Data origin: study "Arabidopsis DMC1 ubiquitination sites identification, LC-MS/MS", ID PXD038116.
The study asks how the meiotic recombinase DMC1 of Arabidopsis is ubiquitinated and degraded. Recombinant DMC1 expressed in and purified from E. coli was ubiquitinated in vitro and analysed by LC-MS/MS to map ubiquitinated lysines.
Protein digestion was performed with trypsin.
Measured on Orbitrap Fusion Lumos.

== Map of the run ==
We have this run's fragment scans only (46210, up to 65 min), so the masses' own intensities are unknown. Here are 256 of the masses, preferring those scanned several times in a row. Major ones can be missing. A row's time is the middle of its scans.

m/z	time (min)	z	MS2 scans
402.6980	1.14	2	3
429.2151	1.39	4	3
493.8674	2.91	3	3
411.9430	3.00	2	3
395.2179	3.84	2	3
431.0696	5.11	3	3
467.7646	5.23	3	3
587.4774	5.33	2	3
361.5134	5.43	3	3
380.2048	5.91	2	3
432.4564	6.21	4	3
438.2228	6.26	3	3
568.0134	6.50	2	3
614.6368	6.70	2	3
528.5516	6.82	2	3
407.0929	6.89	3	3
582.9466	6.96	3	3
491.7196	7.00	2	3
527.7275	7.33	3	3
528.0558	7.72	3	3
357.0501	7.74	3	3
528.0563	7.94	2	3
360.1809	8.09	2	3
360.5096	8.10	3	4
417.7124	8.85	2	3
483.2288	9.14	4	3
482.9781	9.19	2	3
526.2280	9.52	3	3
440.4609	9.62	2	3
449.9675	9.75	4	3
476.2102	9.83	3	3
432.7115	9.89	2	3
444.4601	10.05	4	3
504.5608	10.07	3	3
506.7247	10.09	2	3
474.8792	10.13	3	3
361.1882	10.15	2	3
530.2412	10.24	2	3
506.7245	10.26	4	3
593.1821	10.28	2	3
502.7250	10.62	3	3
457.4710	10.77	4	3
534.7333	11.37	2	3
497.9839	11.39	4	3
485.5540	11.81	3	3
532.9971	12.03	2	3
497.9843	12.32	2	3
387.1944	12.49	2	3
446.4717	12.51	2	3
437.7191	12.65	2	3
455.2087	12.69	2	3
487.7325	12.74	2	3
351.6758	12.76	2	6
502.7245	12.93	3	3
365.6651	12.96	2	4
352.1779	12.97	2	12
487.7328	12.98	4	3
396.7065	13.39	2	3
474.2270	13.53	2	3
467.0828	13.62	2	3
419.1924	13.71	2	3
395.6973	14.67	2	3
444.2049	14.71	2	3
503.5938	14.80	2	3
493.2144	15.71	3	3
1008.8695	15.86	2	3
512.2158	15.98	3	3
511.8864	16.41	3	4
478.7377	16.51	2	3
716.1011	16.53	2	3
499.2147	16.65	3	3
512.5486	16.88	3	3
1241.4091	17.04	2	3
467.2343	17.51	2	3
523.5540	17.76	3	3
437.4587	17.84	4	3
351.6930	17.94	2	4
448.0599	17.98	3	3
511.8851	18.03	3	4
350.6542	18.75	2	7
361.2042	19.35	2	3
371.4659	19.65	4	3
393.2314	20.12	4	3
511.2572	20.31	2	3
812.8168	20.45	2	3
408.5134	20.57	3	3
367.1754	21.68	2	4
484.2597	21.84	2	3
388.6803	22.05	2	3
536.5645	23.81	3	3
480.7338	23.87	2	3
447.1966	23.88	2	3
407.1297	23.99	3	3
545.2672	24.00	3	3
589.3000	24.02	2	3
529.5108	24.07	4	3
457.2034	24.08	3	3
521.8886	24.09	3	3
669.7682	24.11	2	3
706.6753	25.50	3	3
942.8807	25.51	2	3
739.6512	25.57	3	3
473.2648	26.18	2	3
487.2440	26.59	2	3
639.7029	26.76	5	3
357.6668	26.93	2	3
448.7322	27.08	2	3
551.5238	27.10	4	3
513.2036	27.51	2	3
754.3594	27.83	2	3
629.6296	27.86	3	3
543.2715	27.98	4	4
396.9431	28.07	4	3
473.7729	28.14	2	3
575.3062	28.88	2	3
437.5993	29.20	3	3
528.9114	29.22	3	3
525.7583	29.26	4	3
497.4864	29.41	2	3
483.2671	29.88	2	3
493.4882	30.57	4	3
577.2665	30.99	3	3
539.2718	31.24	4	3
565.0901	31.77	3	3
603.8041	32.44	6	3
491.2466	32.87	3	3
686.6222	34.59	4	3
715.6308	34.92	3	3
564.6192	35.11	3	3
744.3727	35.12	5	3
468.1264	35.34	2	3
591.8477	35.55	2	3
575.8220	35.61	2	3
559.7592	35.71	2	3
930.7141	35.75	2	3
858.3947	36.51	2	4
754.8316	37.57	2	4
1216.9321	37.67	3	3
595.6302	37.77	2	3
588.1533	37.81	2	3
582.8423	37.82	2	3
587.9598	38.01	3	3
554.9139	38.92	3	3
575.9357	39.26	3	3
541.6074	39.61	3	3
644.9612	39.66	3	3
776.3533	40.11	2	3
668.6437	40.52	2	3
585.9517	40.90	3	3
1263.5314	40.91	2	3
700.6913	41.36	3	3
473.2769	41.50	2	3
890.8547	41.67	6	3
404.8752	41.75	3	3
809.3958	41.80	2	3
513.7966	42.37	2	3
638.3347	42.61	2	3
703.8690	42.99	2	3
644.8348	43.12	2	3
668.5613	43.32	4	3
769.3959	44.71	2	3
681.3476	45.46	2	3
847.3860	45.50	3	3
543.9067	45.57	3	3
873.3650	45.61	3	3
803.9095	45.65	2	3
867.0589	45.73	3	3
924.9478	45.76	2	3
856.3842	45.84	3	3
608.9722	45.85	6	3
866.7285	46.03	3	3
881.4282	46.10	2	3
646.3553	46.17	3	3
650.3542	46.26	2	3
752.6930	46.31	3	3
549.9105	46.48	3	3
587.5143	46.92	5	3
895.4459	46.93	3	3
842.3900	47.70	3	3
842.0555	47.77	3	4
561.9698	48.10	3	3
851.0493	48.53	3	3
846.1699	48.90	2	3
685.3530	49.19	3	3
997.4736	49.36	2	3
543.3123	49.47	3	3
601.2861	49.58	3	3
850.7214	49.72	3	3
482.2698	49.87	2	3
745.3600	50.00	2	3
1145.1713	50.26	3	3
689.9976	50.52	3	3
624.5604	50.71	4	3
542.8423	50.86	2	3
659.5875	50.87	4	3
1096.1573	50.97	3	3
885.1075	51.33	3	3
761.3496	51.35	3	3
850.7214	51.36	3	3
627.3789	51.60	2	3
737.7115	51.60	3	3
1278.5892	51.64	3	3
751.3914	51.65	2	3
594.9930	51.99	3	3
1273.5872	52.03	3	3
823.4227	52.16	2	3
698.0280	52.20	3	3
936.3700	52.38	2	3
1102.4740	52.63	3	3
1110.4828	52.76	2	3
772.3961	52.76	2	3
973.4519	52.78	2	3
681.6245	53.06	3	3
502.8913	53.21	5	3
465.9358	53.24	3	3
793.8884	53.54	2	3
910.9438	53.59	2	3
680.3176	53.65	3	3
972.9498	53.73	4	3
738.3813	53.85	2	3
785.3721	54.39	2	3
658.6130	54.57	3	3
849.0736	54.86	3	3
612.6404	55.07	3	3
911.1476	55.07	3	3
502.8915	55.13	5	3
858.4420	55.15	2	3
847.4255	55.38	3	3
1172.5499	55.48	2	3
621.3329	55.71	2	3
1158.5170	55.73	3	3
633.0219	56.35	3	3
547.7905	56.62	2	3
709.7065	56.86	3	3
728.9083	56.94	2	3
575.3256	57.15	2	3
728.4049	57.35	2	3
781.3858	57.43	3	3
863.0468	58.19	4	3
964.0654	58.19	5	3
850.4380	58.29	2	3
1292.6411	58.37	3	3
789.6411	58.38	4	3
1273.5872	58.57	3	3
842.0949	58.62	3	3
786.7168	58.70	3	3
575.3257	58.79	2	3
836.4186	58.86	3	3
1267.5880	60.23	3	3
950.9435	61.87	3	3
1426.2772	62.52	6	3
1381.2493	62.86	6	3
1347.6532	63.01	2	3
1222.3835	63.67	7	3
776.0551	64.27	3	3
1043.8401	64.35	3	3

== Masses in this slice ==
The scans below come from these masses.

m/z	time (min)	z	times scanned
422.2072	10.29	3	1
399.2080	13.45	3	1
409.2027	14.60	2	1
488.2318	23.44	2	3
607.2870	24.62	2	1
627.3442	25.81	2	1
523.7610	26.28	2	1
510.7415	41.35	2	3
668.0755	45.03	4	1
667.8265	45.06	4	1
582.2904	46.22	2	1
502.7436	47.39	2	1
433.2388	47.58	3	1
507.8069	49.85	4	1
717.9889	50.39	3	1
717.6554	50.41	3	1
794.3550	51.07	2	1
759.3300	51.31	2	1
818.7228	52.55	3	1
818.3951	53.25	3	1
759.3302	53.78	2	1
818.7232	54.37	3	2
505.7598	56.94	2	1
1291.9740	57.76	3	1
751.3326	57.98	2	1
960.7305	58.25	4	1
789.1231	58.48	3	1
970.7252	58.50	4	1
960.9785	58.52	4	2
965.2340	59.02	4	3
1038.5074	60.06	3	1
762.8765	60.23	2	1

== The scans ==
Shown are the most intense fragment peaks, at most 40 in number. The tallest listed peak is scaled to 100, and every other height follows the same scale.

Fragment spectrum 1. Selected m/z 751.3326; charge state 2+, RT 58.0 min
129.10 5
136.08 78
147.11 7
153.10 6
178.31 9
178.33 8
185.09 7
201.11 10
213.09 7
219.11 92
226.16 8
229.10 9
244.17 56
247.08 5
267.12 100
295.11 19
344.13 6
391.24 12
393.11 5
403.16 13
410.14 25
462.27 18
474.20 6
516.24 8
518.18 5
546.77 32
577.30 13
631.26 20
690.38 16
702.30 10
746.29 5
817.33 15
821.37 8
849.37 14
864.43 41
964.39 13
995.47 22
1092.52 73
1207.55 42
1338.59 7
Call: YMDPMC[+71.0371]LDAFPK
Confidence: 99%
Alternatives: none in contention
Assigned peaks: 147.11: y1; 244.17: y2; 391.24: y3; 462.27: y4; 577.30: y5; 690.38: y6; 864.43: y7; 995.47: y8; 1092.52: y9; 546.77: y9(2+); 1207.55: y10; 1338.59: y11; 295.11: b2; 410.14: b3; 129.10: y1-H2O; 226.16: y2-H2O; 267.12: a2; 185.09: internal DP-CO; 201.11: internal PM-CO; 213.09: internal DP; 219.11: internal AF; 229.10: internal PM; 247.08: internal MD; 344.13: internal MDP; 474.20: internal C[+71.0371]LDA; 518.18: internal DPMC[+71.0371]; 631.26: internal PMC[+71.0371]LD; 702.30: internal PMC[+71.0371]LDA; 136.08: imm. Y

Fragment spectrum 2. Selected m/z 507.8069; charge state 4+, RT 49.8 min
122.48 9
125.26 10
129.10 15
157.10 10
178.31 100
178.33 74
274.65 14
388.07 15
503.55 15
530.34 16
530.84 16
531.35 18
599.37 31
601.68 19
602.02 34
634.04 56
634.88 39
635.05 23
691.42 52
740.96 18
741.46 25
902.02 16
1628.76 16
Call: KPAGGHVLAHAATIRLLFR
Confidence: 90%
Alternatives: none in contention
Assigned peaks: 530.84: y9(2+); 599.37: y10(2+); 634.88: y11(2+); 691.42: y12(2+); 740.96: y13(2+); 902.02: y17(2+); 601.68: y17(3+); 634.04: y18(3+); 274.65: b6(2+); 530.34: y4-H2O; 503.55: p-NH3(4+); 602.02: y17(3+) iso1

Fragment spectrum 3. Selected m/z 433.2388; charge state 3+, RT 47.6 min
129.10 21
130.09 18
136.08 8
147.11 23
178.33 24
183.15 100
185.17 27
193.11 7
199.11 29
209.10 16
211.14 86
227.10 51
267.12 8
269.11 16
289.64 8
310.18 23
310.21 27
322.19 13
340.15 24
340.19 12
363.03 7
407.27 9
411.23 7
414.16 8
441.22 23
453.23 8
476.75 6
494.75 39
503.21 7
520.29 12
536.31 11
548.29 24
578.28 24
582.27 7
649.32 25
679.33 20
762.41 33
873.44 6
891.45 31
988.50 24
Call: PLVPEIAHMYK
Confidence: 99%
Alternatives: none in contention
Assigned peaks: 147.11: y1; 310.18: y2; 441.22: y3; 578.28: y4; 289.64: y4(2+); 649.32: y5; 762.41: y6; 891.45: y7; 988.50: y8; 494.75: y8(2+); 211.14: b2; 310.21: b3; 407.27: b4; 536.31: b5; 129.10: y1-H2O; 130.09: y1-NH3; 873.44: y7-H2O; 183.15: a2; 199.11: internal PE-CO; 209.10: internal AH; 227.10: internal PE; 269.11: internal HM; 322.19: internal IAH; 340.15: internal AHM; 340.19: internal PEI; 411.23: internal PEIA; 453.23: internal IAHM; 503.21: internal AHMY; 548.29: internal PEIAH; 679.33: internal PEIAHM; 136.08: imm. Y

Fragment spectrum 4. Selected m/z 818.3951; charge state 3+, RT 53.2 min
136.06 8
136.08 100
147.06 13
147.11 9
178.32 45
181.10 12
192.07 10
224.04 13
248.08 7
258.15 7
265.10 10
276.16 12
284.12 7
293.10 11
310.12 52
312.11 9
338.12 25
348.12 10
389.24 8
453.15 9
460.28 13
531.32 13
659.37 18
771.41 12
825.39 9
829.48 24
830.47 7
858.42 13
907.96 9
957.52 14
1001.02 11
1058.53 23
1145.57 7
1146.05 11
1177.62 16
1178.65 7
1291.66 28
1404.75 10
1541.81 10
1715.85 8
Call: YC[+71.0371]DSVVC[+71.0371]HINGYQGIQAALEK
Confidence: 99%
Alternatives: none in contention
Assigned peaks: 147.11: y1; 276.16: y2; 389.24: y3; 460.28: y4; 531.32: y5; 659.37: y6; 829.48: y8; 957.52: y9; 1177.62: y11; 1291.66: y12; 1404.75: y13; 1541.81: y14; 771.41: y14(2+); 1715.85: y15; 858.42: y15(2+); 907.96: y16(2+); 1001.02: y18(2+); 1058.53: y19(2+); 1145.57: y20(2+); 338.12: b2; 453.15: b3; 258.15: y2-H2O; 310.12: a2; 312.11: internal C[+71.0371]H; 136.08: imm. Y

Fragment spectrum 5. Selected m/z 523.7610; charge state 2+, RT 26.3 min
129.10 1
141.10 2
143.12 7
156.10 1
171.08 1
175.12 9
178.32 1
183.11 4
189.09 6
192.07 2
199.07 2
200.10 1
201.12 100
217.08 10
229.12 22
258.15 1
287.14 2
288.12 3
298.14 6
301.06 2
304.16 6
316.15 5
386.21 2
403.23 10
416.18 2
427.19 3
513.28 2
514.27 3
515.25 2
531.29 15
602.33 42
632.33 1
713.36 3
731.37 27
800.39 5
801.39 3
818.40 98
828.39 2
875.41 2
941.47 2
Call: DLSEAQVER
Confidence: 99%
Alternatives: none in contention
Assigned peaks: 175.12: y1; 304.16: y2; 403.23: y3; 531.29: y4; 602.33: y5; 731.37: y6; 818.40: y7; 229.12: b2; 316.15: b3; 287.14: y2-NH3; 386.21: y3-NH3; 513.28: y4-H2O; 514.27: y4-NH3; 713.36: y6-H2O; 800.39: y7-H2O; 298.14: b3-H2O; 427.19: b4-H2O; 201.12: a2; 189.09: internal SE-CO; 199.07: internal SE-H2O; 200.10: internal AQ; 217.08: internal SE; 288.12: internal SEA; 416.18: internal SEAQ

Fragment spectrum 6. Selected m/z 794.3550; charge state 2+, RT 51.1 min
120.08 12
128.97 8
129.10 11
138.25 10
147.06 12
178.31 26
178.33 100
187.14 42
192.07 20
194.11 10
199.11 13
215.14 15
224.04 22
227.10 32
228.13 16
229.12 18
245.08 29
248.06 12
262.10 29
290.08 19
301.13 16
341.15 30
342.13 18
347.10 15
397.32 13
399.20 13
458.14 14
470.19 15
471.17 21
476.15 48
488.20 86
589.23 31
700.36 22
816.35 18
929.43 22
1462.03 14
Call: C[+71.0371]DGEIINIGNPENE
Confidence: 99%
Alternatives: none in contention
Assigned peaks: 262.10: y2; 488.20: y4; 290.08: b2; 347.10: b3; 476.15: b4; 589.23: b5; 816.35: b7; 929.43: b8; 245.08: y2-NH3; 470.19: y4-H2O; 471.17: y4-NH3; 458.14: b4-H2O; 147.06: a1; 199.11: internal PE-CO; 227.10: internal PE; 228.13: internal IN; 341.15: internal NPE; 399.20: internal NIGN

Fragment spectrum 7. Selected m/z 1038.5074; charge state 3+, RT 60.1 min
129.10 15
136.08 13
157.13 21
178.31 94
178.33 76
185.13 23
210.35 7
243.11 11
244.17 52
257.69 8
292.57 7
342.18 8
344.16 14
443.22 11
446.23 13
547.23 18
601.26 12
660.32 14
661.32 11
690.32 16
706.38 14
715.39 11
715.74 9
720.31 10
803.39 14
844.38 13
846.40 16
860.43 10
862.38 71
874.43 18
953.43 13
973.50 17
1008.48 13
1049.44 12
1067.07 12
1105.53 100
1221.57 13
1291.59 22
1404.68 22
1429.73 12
Call: IAEEFNVAVYMTNQVIADPGGGMFISDPK
Confidence: 90%
Alternatives: none in contention
Assigned peaks: 244.17: y2; 706.38: y6; 1008.48: y10; 1105.53: y11; 1291.59: y13; 1404.68: y14; 185.13: b2; 803.39: b7; 874.43: b8; 973.50: b9; 129.10: y1-H2O; 157.13: a2; 243.11: internal NQ; 344.16: internal TNQ; 547.23: internal PGGGMF; 136.08: imm. Y

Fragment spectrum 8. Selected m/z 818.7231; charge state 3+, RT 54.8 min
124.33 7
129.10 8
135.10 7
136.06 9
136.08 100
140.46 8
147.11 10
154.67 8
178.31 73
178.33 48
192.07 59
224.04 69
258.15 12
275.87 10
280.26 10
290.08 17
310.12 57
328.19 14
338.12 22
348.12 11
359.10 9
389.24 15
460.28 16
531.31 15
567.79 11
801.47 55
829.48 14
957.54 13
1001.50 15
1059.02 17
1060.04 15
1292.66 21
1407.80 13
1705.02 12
Compared with scan 4, the neutral mass is about 0.98 Da heavier. Recurring here: scan 4's b2, y1, y3, y4, y5, y8 and y9. Shifted by that mass, divided by the ion's charge: scan 4's y12 to 1292.66, y18(2+) to 1001.50, y19(2+) to 1059.02.
Call: YC[+71.0371]DSVVC[+71.0371]HIN[+0.9840]GYQGIQAALEK
Confidence: 85%
Alternatives: none in contention
Assigned peaks: 147.11: y1; 389.24: y3; 460.28: y4; 531.31: y5; 829.48: y8; 957.54: y9; 1292.66: y12; 1001.50: y18(2+); 1059.02: y19(2+); 338.12: b2; 129.10: y1-H2O; 258.15: y2-H2O; 310.12: a2; 290.08: internal C[+71.0371]D; 136.08: imm. Y

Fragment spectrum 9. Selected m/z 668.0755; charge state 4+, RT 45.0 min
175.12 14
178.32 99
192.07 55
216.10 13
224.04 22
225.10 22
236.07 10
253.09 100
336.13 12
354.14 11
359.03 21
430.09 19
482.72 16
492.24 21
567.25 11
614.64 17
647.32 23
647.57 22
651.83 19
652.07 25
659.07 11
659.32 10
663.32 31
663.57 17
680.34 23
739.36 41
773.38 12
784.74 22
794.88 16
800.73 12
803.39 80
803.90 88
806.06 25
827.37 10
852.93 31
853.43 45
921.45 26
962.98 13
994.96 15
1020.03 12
Call: DHTNVLM[+15.9949]HVQGYFRPHIDSTER via the M+1 peak
Confidence: 90%
Alternatives: none in contention
Assigned peaks: 175.12: y1; 492.24: y4; 739.36: y12(2+); 803.39: y13(2+); 852.93: y14(2+); 921.45: y15(2+); 614.64: y15(3+); 994.96: y16(2+); 806.06: y20(3+); 253.09: b2; 354.14: b3; 567.25: b5; 680.34: b6; 827.37: b7; 482.72: b8(2+); 794.88: y13-NH3(2+); 336.13: b3-H2O; 225.10: a2; 651.83: p-CH4SO(4+); 663.32: p-H2O(4+); 663.57: p-NH3(4+); 216.10: internal TN; 652.07: p-CH4SO(4+) iso1; 803.90: y13(2+) iso1; 853.43: y14(2+) iso1

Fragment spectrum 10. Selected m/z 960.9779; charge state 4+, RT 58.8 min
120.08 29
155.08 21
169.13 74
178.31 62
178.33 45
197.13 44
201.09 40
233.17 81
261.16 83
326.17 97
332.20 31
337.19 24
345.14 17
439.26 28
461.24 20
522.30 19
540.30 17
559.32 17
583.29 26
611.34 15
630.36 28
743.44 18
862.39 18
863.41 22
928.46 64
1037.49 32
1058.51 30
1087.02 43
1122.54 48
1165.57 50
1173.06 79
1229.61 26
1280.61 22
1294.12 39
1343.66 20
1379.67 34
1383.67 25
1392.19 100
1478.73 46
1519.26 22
Call: FLAETDQGPVPVEITAVEDDHVVVDGN[-17.0265]HMLAGQNLK
Confidence: 70%
Alternatives: none in contention
Assigned peaks: 559.32: y5; 630.36: y6; 743.44: y7; 1165.57: y11; 583.29: y11(2+); 1280.61: y12; 1379.67: y13; 1478.73: y14; 1037.49: y19(2+); 1087.02: y20(2+); 1122.54: y21(2+); 1173.06: y22(2+); 1229.61: y23(2+); 1294.12: y24(2+); 1343.66: y25(2+); 1392.19: y26(2+); 928.46: y26(3+); 261.16: b2; 332.20: b3; 461.24: b4; 862.39: b8; 1058.51: b10; 1383.67: b13; 233.17: a2; 155.08: internal GP; 169.13: internal PV-CO; 197.13: internal PV; 201.09: internal AE; 326.17: internal PVE; 345.14: internal TDQ; 439.26: internal PVEI; 522.30: internal PVPVE; 540.30: internal PVEIT; 611.34: internal PVEITA; 120.08: imm. F

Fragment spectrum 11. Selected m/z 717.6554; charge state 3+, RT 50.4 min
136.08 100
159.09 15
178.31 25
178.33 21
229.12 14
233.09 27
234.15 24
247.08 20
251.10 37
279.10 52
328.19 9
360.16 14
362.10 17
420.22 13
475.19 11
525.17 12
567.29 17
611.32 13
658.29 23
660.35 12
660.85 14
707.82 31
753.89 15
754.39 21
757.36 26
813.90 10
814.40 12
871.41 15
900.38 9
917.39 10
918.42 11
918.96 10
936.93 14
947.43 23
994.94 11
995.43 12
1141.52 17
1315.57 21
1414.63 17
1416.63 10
Call: YDMDLVVC[+71.0371]GHHQDFWSK
Confidence: 99%
Alternatives: none in contention
Assigned peaks: 234.15: y2; 420.22: y3; 567.29: y4; 947.43: y7; 1141.52: y9; 1315.57: y10; 658.29: y10(2+); 1414.63: y11; 707.82: y11(2+); 757.36: y12(2+); 813.90: y13(2+); 871.41: y14(2+); 936.93: y15(2+); 279.10: b2; 525.17: b4; 251.10: a2; 229.12: internal DL; 247.08: internal DM; 328.19: internal DLV; 360.16: internal MDL; 362.10: internal DMD; 475.19: internal DMDL; 136.08: imm. Y; 159.09: imm. W; 814.40: y13(2+) iso1

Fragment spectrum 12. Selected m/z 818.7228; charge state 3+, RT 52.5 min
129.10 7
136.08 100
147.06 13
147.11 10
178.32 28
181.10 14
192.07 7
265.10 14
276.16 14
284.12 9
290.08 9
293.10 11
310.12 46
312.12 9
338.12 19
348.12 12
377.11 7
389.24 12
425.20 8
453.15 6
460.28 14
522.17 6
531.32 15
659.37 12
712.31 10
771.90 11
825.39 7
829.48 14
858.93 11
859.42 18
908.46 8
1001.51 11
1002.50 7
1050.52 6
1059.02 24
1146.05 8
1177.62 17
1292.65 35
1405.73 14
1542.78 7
The same precursor as scan 8, but 2 min earlier. The peaks in common include that scan's y1, y3, y4, y5, y8, y12, y18(2+) and y19(2+).
Call: YC[+71.0371]DSVVC[+71.0371]HIN[+0.9840]GYQGIQAALEK
Confidence: 98%
Alternatives: none in contention
Assigned peaks: 147.11: y1; 276.16: y2; 389.24: y3; 460.28: y4; 531.32: y5; 659.37: y6; 829.48: y8; 1177.62: y11; 1292.65: y12; 1405.73: y13; 1542.78: y14; 771.90: y14(2+); 858.93: y15(2+); 908.46: y16(2+); 1001.51: y18(2+); 1059.02: y19(2+); 1146.05: y20(2+); 338.12: b2; 453.15: b3; 129.10: y1-H2O; 1050.52: y19-NH3(2+); 522.17: b4-H2O; 310.12: a2; 290.08: internal C[+71.0371]D; 312.12: internal C[+71.0371]H; 377.11: internal C[+71.0371]DS; 425.20: internal C[+71.0371]HI; 136.08: imm. Y; 859.42: y15(2+) iso1

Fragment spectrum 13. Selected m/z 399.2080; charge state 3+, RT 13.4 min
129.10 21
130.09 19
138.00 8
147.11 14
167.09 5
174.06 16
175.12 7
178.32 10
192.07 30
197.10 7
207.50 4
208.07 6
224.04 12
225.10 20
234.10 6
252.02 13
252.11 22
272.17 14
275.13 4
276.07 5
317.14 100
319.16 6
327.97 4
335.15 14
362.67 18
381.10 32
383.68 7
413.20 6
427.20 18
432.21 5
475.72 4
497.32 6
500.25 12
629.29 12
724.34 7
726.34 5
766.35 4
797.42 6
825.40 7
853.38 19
Call: SHIRDDEPVK
Confidence: 99%
Alternatives: none in contention
Assigned peaks: 147.11: y1; 225.10: b2; 724.34: b6; 362.67: b6(2+); 853.38: b7; 427.20: b7(2+); 475.72: b8(2+); 129.10: y1-H2O; 130.09: y1-NH3; 197.10: a2; 500.25: internal IRDD

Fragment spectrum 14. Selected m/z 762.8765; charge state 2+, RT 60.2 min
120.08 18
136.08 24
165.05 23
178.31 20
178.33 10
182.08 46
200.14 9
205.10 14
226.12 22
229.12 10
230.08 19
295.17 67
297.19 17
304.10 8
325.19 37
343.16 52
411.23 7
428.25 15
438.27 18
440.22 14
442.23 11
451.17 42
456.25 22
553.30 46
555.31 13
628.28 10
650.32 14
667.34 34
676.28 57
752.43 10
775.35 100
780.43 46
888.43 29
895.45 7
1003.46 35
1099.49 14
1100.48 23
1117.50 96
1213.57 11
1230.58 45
Call: FGMDPGAVLDNIIY
Confidence: 99%
Alternatives: none in contention
Assigned peaks: 182.08: y1; 295.17: y2; 205.10: b2; 451.17: b4; 676.28: b7; 775.35: b8; 888.43: b9; 1003.46: b10; 1117.50: b11; 1230.58: b12; 1099.49: b11-H2O; 1100.48: b11-NH3; 226.12: internal PGA; 229.12: internal LD; 230.08: internal DN; 304.10: internal GMD; 325.19: internal PGAV; 343.16: internal LDN; 438.27: internal PGAVL; 442.23: internal VLDN; 456.25: internal LDNI; 553.30: internal PGAVLD; 120.08: imm. F; 136.08: imm. Y

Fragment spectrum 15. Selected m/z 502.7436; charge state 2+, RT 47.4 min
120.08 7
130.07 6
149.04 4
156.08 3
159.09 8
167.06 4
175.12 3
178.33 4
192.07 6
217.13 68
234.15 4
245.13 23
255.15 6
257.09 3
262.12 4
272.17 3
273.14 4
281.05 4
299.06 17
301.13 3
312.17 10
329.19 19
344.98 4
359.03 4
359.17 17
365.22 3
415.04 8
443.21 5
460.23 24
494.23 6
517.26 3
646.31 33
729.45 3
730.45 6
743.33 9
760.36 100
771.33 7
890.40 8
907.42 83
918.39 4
Call: PFNWMGPR
Confidence: 99%
Alternatives: none in contention
Assigned peaks: 175.12: y1; 272.17: y2; 329.19: y3; 460.23: y4; 646.31: y5; 760.36: y6; 907.42: y7; 245.13: b2; 359.17: b3; 255.15: y2-NH3; 312.17: y3-NH3; 443.21: y4-NH3; 743.33: y6-NH3; 890.40: y7-NH3; 217.13: a2; 494.23: p-NH3(2+); 262.12: internal FN; 273.14: internal NW-CO; 301.13: internal NW; 120.08: imm. F; 159.09: imm. W

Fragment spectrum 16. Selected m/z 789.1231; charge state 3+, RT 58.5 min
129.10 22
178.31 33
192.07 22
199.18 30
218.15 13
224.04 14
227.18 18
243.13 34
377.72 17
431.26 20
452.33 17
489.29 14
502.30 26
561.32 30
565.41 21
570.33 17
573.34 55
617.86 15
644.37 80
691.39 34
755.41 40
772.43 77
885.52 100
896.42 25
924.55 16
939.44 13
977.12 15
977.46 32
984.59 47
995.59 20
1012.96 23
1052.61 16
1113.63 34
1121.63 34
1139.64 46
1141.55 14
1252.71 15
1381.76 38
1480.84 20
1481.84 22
Call: KPLIISGTNAGSIEVIQAAANVAK
Confidence: 50%
Alternatives: KPLIISGTNAGSLEVIQAAANVAK, 50%
I/L variants: identical fragment masses.
Assigned peaks, assuming the first: 218.15: y2; 431.26: y4; 502.30: y5; 573.34: y6; 644.37: y7; 772.43: y8; 885.52: y9; 984.59: y10; 1113.63: y11; 452.33: b4; 565.41: b5; 924.55: b9; 995.59: b10; 1052.61: b11; 1139.64: b12; 570.33: b12(2+); 1381.76: b14; 691.39: b14(2+); 1480.84: b15; 129.10: y1-H2O; 755.41: y8-NH3; 489.29: b10-H2O(2+); 1121.63: b12-H2O; 561.32: b12-H2O(2+); 617.86: b13-H2O(2+); 199.18: internal LI-CO; 227.18: internal LI; 243.13: internal IE; 1481.84: b15 iso1

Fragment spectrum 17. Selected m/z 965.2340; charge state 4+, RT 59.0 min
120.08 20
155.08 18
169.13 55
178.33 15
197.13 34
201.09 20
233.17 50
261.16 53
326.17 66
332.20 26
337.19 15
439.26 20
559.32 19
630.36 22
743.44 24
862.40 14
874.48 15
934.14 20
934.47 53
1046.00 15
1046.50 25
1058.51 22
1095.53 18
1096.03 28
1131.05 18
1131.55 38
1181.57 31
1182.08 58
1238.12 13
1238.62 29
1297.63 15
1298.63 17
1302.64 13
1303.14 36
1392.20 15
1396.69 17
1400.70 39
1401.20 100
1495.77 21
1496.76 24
Call: FLAETDQGPVPVEITAVEDDHVVVDGNHMLAGQNLK
Confidence: 90%
Alternatives: none in contention
Assigned peaks: 559.32: y5; 630.36: y6; 743.44: y7; 874.48: y8; 1297.63: y12; 1396.69: y13; 1495.77: y14; 1046.00: y19(2+); 1095.53: y20(2+); 1131.05: y21(2+); 1181.57: y22(2+); 1238.12: y23(2+); 1302.64: y24(2+); 1400.70: y26(2+); 934.14: y26(3+); 261.16: b2; 332.20: b3; 862.40: b8; 1058.51: b10; 1496.76: b14; 1182.08: b22(2+); 1392.20: y26-NH3(2+); 233.17: a2; 155.08: internal GP; 169.13: internal PV-CO; 197.13: internal PV; 201.09: internal AE; 326.17: internal PVE; 439.26: internal PVEI; 120.08: imm. F; 934.47: y26(3+) iso1; 1046.50: y19(2+) iso1; 1096.03: y20(2+) iso1; 1131.55: y21(2+) iso1; 1238.62: y23(2+) iso1; 1298.63: y12 iso1; 1303.14: y24(2+) iso1; 1401.20: y26(2+) iso1

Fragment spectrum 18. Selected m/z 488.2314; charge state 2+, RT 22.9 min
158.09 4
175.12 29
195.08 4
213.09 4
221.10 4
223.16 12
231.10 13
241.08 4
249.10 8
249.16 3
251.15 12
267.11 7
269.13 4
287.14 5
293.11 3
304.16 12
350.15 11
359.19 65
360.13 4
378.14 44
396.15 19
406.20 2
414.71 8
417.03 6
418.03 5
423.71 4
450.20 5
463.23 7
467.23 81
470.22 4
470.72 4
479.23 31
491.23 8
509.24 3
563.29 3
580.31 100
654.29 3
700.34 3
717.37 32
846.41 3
Call: EEHLYER
Confidence: 99%
Alternatives: none in contention
Assigned peaks: 175.12: y1; 304.16: y2; 467.23: y3; 580.31: y4; 717.37: y5; 359.19: y5(2+); 846.41: y6; 423.71: y6(2+); 396.15: b3; 509.24: b4; 158.09: y1-NH3; 287.14: y2-NH3; 450.20: y3-NH3; 563.29: y4-NH3; 700.34: y5-NH3; 414.71: y6-H2O(2+); 241.08: b2-H2O; 378.14: b3-H2O; 491.23: b4-H2O; 654.29: b5-H2O; 231.10: a2; 479.23: p-H2O(2+); 223.16: internal HL-CO; 249.10: internal EH-H2O; 251.15: internal HL; 267.11: internal EH; 293.11: internal YE; 406.20: internal LYE

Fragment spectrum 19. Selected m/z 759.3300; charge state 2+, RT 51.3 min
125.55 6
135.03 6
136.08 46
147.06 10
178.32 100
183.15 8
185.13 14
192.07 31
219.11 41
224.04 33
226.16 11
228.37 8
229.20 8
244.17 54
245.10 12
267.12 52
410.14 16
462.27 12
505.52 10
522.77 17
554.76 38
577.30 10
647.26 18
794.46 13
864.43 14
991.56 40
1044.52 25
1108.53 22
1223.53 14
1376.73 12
Relative to scan 1, this peptide measures about 15.99 Da heavier. Recurring here: that scan's b3, y2, y4, y5 and y7. Moved by the same mass, divided by the ion's charge: scan 1's y9 to 1108.53, y9(2+) to 554.76, y10 to 1223.53.
Call: YMDPM[+15.9949]C[+71.0371]LDAFPK
Confidence: 99%
Alternatives: none in contention
Assigned peaks: 244.17: y2; 462.27: y4; 577.30: y5; 864.43: y7; 1108.53: y9; 554.76: y9(2+); 1223.53: y10; 410.14: b3; 226.16: y2-H2O; 1044.52: y9-CH4SO; 522.77: y9-CH4SO(2+); 267.12: a2; 647.26: internal PM[+15.9949]C[+71.0371]LD; 136.08: imm. Y

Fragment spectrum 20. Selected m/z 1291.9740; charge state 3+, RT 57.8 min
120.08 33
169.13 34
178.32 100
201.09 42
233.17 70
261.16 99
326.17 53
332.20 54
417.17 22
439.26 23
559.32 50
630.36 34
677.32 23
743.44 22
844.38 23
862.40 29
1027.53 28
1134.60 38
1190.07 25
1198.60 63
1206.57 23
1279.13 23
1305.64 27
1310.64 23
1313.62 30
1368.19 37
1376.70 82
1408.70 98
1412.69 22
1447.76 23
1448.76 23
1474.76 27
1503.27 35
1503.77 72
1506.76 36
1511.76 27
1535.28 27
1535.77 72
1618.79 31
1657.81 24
Relative to scan 17, this peptide measures about 15.99 Da heavier. The peaks in common include that scan's b2, b3, b8, y5, y6 and y7. Shifted by that mass, divided by the ion's charge: scan 17's y12 to 1313.62, y13 to 1412.69, y14 to 1511.76, y24(2+) to 1310.64, y26(2+) to 1408.70.
Call: FLAETDQGPVPVEITAVEDDHVVVDGNHM[+15.9949]LAGQNLK
Confidence: 90%
Alternatives: none in contention
Assigned peaks: 559.32: y5; 630.36: y6; 743.44: y7; 1027.53: y9; 1198.60: y11; 1313.62: y12; 1412.69: y13; 1511.76: y14; 1310.64: y24(2+); 1408.70: y26(2+); 1506.76: y28(2+); 1535.28: y29(2+); 261.16: b2; 332.20: b3; 677.32: b6; 862.40: b8; 1134.60: y11-CH4SO; 1447.76: y14-CH4SO; 1376.70: y26-CH4SO(2+); 1474.76: y28-CH4SO(2+); 1503.27: y29-CH4SO(2+); 844.38: b8-H2O; 233.17: a2; 201.09: internal AE; 326.17: internal PVE; 417.17: internal AETD; 439.26: internal PVEI; 120.08: imm. F; 1448.76: y14-CH4SO iso1; 1503.77: y29-CH4SO(2+) iso1

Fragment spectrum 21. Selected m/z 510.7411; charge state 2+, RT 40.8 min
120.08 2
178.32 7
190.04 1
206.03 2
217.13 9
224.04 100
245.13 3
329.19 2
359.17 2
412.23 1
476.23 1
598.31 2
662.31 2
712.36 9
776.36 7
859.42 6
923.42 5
Compared with scan 15, the neutral mass is about 16.00 Da heavier. Shared peaks include scan 15's b2, b3 and y3. Shifted by that mass: scan 15's y4 to 476.23, y5 to 662.31, y6 to 776.36, y7 to 923.42.
Call: PFNWM[+15.9949]GPR
Confidence: 99%
Alternatives: none in contention
Assigned peaks: 329.19: y3; 476.23: y4; 662.31: y5; 776.36: y6; 923.42: y7; 245.13: b2; 359.17: b3; 412.23: y4-CH4SO; 598.31: y5-CH4SO; 712.36: y6-CH4SO; 859.42: y7-CH4SO; 217.13: a2; 120.08: imm. F

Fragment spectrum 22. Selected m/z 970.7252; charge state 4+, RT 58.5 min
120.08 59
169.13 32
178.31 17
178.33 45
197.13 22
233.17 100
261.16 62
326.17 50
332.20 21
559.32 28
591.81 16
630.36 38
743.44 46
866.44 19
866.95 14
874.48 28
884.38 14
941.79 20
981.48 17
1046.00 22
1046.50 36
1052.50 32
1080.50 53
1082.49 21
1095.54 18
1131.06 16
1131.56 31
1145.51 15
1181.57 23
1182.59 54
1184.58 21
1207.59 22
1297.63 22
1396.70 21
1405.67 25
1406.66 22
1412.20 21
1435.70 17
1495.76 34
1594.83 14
Compared with scan 17, this peptide measures about 21.96 Da heavier. The peaks in common include scan 17's y8, y12, y13, y14, y19(2+), y20(2+), y21(2+) and y22(2+). Moved by the same mass: scan 17's b8 to 884.38, b10 to 1080.50.
Call: FLAETDQGPVPVEITAVEDDHVVVDGNHMLAGQNLK plus a sodium ion in place of a proton (+21.982 Da), site not determined
Confidence: 90%
Alternatives: none in contention
Assigned peaks: 559.32: y5; 630.36: y6; 743.44: y7; 874.48: y8; 591.81: y11(2+); 1297.63: y12; 1396.70: y13; 1495.76: y14; 1594.83: y15; 866.44: y16(2+); 981.48: y18(2+); 1046.00: y19(2+); 1095.54: y20(2+); 1131.06: y21(2+); 1181.57: y22(2+); 261.16: b2; 332.20: b3; 884.38: b8; 1080.50: b10; 1405.67: b13; 1046.50: b29(3+); 1207.59: b34(3+); 233.17: a2; 1052.50: a10; 169.13: internal PV-CO; 197.13: internal PV; 326.17: internal PVE; 120.08: imm. F; 1131.56: y21(2+) iso1

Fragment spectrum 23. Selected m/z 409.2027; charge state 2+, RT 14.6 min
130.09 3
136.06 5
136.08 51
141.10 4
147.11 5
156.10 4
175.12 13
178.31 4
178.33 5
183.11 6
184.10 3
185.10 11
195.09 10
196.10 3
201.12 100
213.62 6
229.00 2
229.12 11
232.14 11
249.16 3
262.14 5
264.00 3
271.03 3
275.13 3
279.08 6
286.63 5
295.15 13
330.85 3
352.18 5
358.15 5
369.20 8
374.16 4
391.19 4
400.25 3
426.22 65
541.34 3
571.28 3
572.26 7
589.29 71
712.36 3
Call: DLYGHGR
Confidence: 95%
Alternatives: none in contention
Assigned peaks: 175.12: y1; 232.14: y2; 369.20: y3; 426.22: y4; 213.62: y4(2+); 589.29: y5; 295.15: y5(2+); 229.12: b2; 352.18: y3-NH3; 572.26: y5-NH3; 286.63: y5-NH3(2+); 201.12: a2; 195.09: internal GH; 358.15: internal YGH; 136.08: imm. Y

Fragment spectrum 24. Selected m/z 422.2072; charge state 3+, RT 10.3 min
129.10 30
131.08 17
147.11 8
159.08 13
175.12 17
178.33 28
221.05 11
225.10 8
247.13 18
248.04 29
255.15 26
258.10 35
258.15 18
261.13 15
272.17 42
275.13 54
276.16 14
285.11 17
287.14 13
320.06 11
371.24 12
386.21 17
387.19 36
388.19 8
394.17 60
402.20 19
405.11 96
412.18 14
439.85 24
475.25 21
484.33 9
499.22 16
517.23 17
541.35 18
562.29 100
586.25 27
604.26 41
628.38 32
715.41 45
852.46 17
Call: KSADDSVSAQEK
Confidence: 99%
Alternatives: none in contention
Assigned peaks: 147.11: y1; 276.16: y2; 475.25: y4; 562.29: y5; 402.20: b4; 517.23: b5; 604.26: b6; 129.10: y1-H2O; 258.15: y2-H2O; 386.21: y3-H2O; 387.19: y3-NH3; 499.22: b5-H2O; 586.25: b6-H2O; 287.14: internal SAQ

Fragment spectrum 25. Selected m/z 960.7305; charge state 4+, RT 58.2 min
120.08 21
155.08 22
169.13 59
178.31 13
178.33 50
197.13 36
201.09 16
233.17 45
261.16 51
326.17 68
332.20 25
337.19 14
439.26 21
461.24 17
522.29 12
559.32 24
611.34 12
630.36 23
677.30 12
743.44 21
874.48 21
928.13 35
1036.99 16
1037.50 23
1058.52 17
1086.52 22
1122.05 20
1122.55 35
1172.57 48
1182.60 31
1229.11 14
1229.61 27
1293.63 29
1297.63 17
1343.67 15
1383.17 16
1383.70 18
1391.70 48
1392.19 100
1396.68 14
Call: FLAETDQGPVPVEITAVED[-18.0106]DHVVVDGNHMLAGQNLK
Confidence: 40%
Alternatives: FLAETDQGPVPVEITAVEDD[-18.0106]HVVVDGNHMLAGQNLK, 40%; FLAETDQGPVPVEITAVE[-18.0106]DDHVVVDGNHMLAGQNLK, 5%
The fragments leave the site open.
Assigned peaks, assuming the first: 559.32: y5; 630.36: y6; 743.44: y7; 874.48: y8; 1182.60: y11; 1297.63: y12; 1396.68: y13; 1036.99: y19(2+); 1086.52: y20(2+); 1122.05: y21(2+); 1172.57: y22(2+); 1229.11: y23(2+); 1293.63: y24(2+); 1391.70: y26(2+); 928.13: y26(3+); 261.16: b2; 332.20: b3; 461.24: b4; 677.30: b6; 1058.52: b10; 1383.70: b13; 1383.17: y26-NH3(2+); 233.17: a2; 155.08: internal GP; 169.13: internal PV-CO; 197.13: internal PV; 201.09: internal AE; 326.17: internal PVE; 439.26: internal PVEI; 522.29: internal PVPVE; 611.34: internal PVEITA; 120.08: imm. F; 1037.50: y19(2+) iso1; 1122.55: y21(2+) iso1; 1229.61: y23(2+) iso1; 1392.19: y26(2+) iso1

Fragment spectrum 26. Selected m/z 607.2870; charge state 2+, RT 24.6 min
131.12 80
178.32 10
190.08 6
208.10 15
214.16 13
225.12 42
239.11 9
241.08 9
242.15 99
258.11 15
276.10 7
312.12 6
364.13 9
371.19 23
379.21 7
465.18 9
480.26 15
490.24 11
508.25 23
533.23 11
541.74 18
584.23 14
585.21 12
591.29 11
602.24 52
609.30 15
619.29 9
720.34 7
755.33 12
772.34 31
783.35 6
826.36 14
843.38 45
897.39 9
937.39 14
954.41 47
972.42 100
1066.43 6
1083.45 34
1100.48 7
Call: LQEAGIHTC[+71.0371]NG
Confidence: 99%
Alternatives: none in contention
Assigned peaks: 190.08: y2; 364.13: y3; 465.18: y4; 602.24: y5; 772.34: y7; 843.38: y8; 972.42: y9; 1100.48: y10; 242.15: b2; 371.19: b3; 584.23: y5-H2O; 585.21: y5-NH3; 826.36: y8-NH3; 954.41: y9-H2O; 1083.45: y10-NH3; 541.74: y10-H2O(2+); 225.12: b2-NH3; 214.16: a2; 239.11: internal HT; 258.11: internal QE; 276.10: internal TC[+71.0371]; 379.21: internal AGIH

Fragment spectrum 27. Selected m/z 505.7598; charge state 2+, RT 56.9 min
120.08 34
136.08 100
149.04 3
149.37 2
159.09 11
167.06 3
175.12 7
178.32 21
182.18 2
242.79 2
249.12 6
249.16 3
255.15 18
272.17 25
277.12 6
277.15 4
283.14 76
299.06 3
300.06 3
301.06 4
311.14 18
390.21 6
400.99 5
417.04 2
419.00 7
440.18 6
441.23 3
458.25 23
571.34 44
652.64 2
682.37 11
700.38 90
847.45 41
Call: YFELWPR
Confidence: 99%
Alternatives: none in contention
Assigned peaks: 175.12: y1; 272.17: y2; 458.25: y3; 571.34: y4; 700.38: y5; 847.45: y6; 311.14: b2; 440.18: b3; 255.15: y2-NH3; 441.23: y3-NH3; 682.37: y5-H2O; 283.14: a2; 249.12: internal FE-CO; 277.12: internal FE; 120.08: imm. F; 136.08: imm. Y; 159.09: imm. W

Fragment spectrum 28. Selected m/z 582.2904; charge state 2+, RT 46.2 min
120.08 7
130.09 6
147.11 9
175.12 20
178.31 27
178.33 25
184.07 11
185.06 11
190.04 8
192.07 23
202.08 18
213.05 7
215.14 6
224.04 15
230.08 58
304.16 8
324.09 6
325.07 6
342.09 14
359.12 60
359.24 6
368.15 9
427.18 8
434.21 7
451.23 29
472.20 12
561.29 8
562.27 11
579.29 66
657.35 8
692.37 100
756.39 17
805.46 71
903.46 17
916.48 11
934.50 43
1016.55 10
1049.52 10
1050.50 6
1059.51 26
Call: NDELLQFER
Confidence: 99%
Alternatives: none in contention
Assigned peaks: 175.12: y1; 304.16: y2; 451.23: y3; 579.29: y4; 692.37: y5; 805.46: y6; 934.50: y7; 1049.52: y8; 230.08: b2; 359.12: b3; 472.20: b4; 434.21: y3-NH3; 561.29: y4-H2O; 562.27: y4-NH3; 916.48: y7-H2O; 213.05: b2-NH3; 342.09: b3-NH3; 202.08: a2; 120.08: imm. F

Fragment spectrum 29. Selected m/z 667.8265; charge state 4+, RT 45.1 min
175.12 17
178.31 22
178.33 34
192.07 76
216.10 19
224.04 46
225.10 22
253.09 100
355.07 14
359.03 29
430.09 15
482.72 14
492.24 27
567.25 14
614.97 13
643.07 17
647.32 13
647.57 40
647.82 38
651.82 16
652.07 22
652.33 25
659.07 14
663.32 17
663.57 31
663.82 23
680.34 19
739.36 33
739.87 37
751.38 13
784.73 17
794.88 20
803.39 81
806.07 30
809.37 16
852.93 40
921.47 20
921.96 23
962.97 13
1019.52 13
Call: DHTNVLM[+15.9949]HVQGYFRPHIDSTER
Confidence: 90%
Alternatives: none in contention
Assigned peaks: 175.12: y1; 492.24: y4; 739.36: y12(2+); 803.39: y13(2+); 852.93: y14(2+); 921.47: y15(2+); 806.07: y20(3+); 253.09: b2; 567.25: b5; 680.34: b6; 482.72: b8(2+); 794.88: y13-NH3(2+); 809.37: b7-H2O; 225.10: a2; 651.82: p-CH4SO(4+); 663.32: p-H2O(4+); 663.57: p-NH3(4+); 216.10: internal TN; 652.07: p-CH4SO(4+) iso1; 652.33: p-CH4SO(4+) iso2; 663.82: p-NH3(4+) iso1; 739.87: y12(2+) iso1

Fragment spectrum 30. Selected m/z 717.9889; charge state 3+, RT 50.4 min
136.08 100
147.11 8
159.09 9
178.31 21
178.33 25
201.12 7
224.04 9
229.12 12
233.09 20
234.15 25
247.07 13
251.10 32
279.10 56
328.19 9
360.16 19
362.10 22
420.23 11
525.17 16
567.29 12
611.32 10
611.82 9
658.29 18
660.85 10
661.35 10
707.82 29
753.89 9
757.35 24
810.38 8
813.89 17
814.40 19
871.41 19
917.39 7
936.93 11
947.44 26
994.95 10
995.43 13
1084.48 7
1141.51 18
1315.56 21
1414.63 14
Call: YDMDLVVC[+71.0371]GHHQDFWSK via the M+1 peak
Confidence: 99%
Alternatives: none in contention
Assigned peaks: 147.11: y1; 234.15: y2; 420.23: y3; 567.29: y4; 810.38: y6; 947.44: y7; 1141.51: y9; 1315.56: y10; 658.29: y10(2+); 1414.63: y11; 707.82: y11(2+); 757.35: y12(2+); 813.89: y13(2+); 871.41: y14(2+); 936.93: y15(2+); 279.10: b2; 525.17: b4; 251.10: a2; 201.12: internal DL-CO; 229.12: internal DL; 247.07: internal DM; 328.19: internal DLV; 360.16: internal MDL; 362.10: internal DMD; 136.08: imm. Y; 159.09: imm. W; 814.40: y13(2+) iso1

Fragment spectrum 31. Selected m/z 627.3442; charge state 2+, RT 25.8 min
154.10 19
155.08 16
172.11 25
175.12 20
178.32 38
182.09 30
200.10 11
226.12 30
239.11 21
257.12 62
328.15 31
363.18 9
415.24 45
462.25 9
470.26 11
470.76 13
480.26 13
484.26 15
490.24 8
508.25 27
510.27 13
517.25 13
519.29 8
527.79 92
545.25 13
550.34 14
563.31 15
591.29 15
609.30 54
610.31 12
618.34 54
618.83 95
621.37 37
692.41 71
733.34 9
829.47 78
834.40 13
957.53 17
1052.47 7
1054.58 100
Call: QAPQHAAYLVR
Confidence: 99%
Alternatives: none in contention
Assigned peaks: 175.12: y1; 550.34: y4; 621.37: y5; 692.41: y6; 829.47: y7; 415.24: y7(2+); 957.53: y8; 1054.58: y9; 527.79: y9(2+); 563.31: y10(2+); 200.10: b2; 470.76: y8-NH3(2+); 519.29: y9-NH3(2+); 182.09: b2-H2O; 545.25: b5-NH3; 172.11: a2; 618.34: p-H2O(2+); 618.83: p-NH3(2+); 226.12: internal PQ; 363.18: internal PQH

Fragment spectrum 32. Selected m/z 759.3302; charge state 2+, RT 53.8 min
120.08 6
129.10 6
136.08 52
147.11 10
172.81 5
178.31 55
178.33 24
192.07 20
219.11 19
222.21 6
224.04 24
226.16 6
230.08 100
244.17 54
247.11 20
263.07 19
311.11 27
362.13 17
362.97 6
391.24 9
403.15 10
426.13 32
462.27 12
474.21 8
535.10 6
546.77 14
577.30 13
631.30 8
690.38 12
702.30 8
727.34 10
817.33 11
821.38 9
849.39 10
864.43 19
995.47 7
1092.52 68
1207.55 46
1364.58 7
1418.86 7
Same precursor as scan 19, but 2 min later. A modification may sit on another residue here, which would move the fragments between the two sites. Shared peaks include that scan's y2, y4, y5 and y7.
Call: YM[+15.9949]DPMC[+71.0371]LDAFPK
Confidence: 99%
Alternatives: none in contention
Assigned peaks: 147.11: y1; 244.17: y2; 391.24: y3; 462.27: y4; 577.30: y5; 690.38: y6; 864.43: y7; 995.47: y8; 1092.52: y9; 546.77: y9(2+); 1207.55: y10; 311.11: b2; 426.13: b3; 129.10: y1-H2O; 226.16: y2-H2O; 247.11: b2-CH4SO; 362.13: b3-CH4SO; 219.11: internal AF; 263.07: internal M[+15.9949]D; 702.30: internal PMC[+71.0371]LDA; 120.08: imm. F; 136.08: imm. Y

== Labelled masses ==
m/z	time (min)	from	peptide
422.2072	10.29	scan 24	KSADDSVSAQEK
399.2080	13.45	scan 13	SHIRDDEPVK
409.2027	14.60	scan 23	DLYGHGR
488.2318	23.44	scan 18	EEHLYER
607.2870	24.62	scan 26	LQEAGIHTC[+71.0371]NG
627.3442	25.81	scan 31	QAPQHAAYLVR
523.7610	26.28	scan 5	DLSEAQVER
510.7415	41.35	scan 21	PFNWM[+15.9949]GPR
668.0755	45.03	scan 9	DHTNVLM[+15.9949]HVQGYFRPHIDSTER via the M+1 peak
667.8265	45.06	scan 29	DHTNVLM[+15.9949]HVQGYFRPHIDSTER
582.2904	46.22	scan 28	NDELLQFER
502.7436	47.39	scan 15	PFNWMGPR
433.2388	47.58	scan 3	PLVPEIAHMYK
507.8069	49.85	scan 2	KPAGGHVLAHAATIRLLFR
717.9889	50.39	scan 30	YDMDLVVC[+71.0371]GHHQDFWSK via the M+1 peak
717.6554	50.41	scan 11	YDMDLVVC[+71.0371]GHHQDFWSK
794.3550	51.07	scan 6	C[+71.0371]DGEIINIGNPENE
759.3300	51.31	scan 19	YMDPM[+15.9949]C[+71.0371]LDAFPK
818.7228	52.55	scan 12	YC[+71.0371]DSVVC[+71.0371]HIN[+0.9840]GYQGIQAALEK
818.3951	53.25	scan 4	YC[+71.0371]DSVVC[+71.0371]HINGYQGIQAALEK
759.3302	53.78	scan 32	YM[+15.9949]DPMC[+71.0371]LDAFPK
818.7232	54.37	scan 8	YC[+71.0371]DSVVC[+71.0371]HIN[+0.9840]GYQGIQAALEK
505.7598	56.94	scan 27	YFELWPR
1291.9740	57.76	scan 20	FLAETDQGPVPVEITAVEDDHVVVDGNHM[+15.9949]LAGQNLK
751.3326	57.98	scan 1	YMDPMC[+71.0371]LDAFPK
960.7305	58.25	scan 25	FLAETDQGPVPVEITAVED[-18.0106]DHVVVDGNHMLAGQNLK (site uncertain)
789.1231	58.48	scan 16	KPLIISGTNAGSIEVIQAAANVAK (I or L uncertain)
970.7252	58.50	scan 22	FLAETDQGPVPVEITAVEDDHVVVDGNHMLAGQNLK with a sodium ion in place of a proton (+21.982 Da); the site is not settled
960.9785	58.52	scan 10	FLAETDQGPVPVEITAVEDDHVVVDGN[-17.0265]HMLAGQNLK (uncertain)
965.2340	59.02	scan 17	FLAETDQGPVPVEITAVEDDHVVVDGNHMLAGQNLK
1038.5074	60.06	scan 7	IAEEFNVAVYMTNQVIADPGGGMFISDPK
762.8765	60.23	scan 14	FGMDPGAVLDNIIY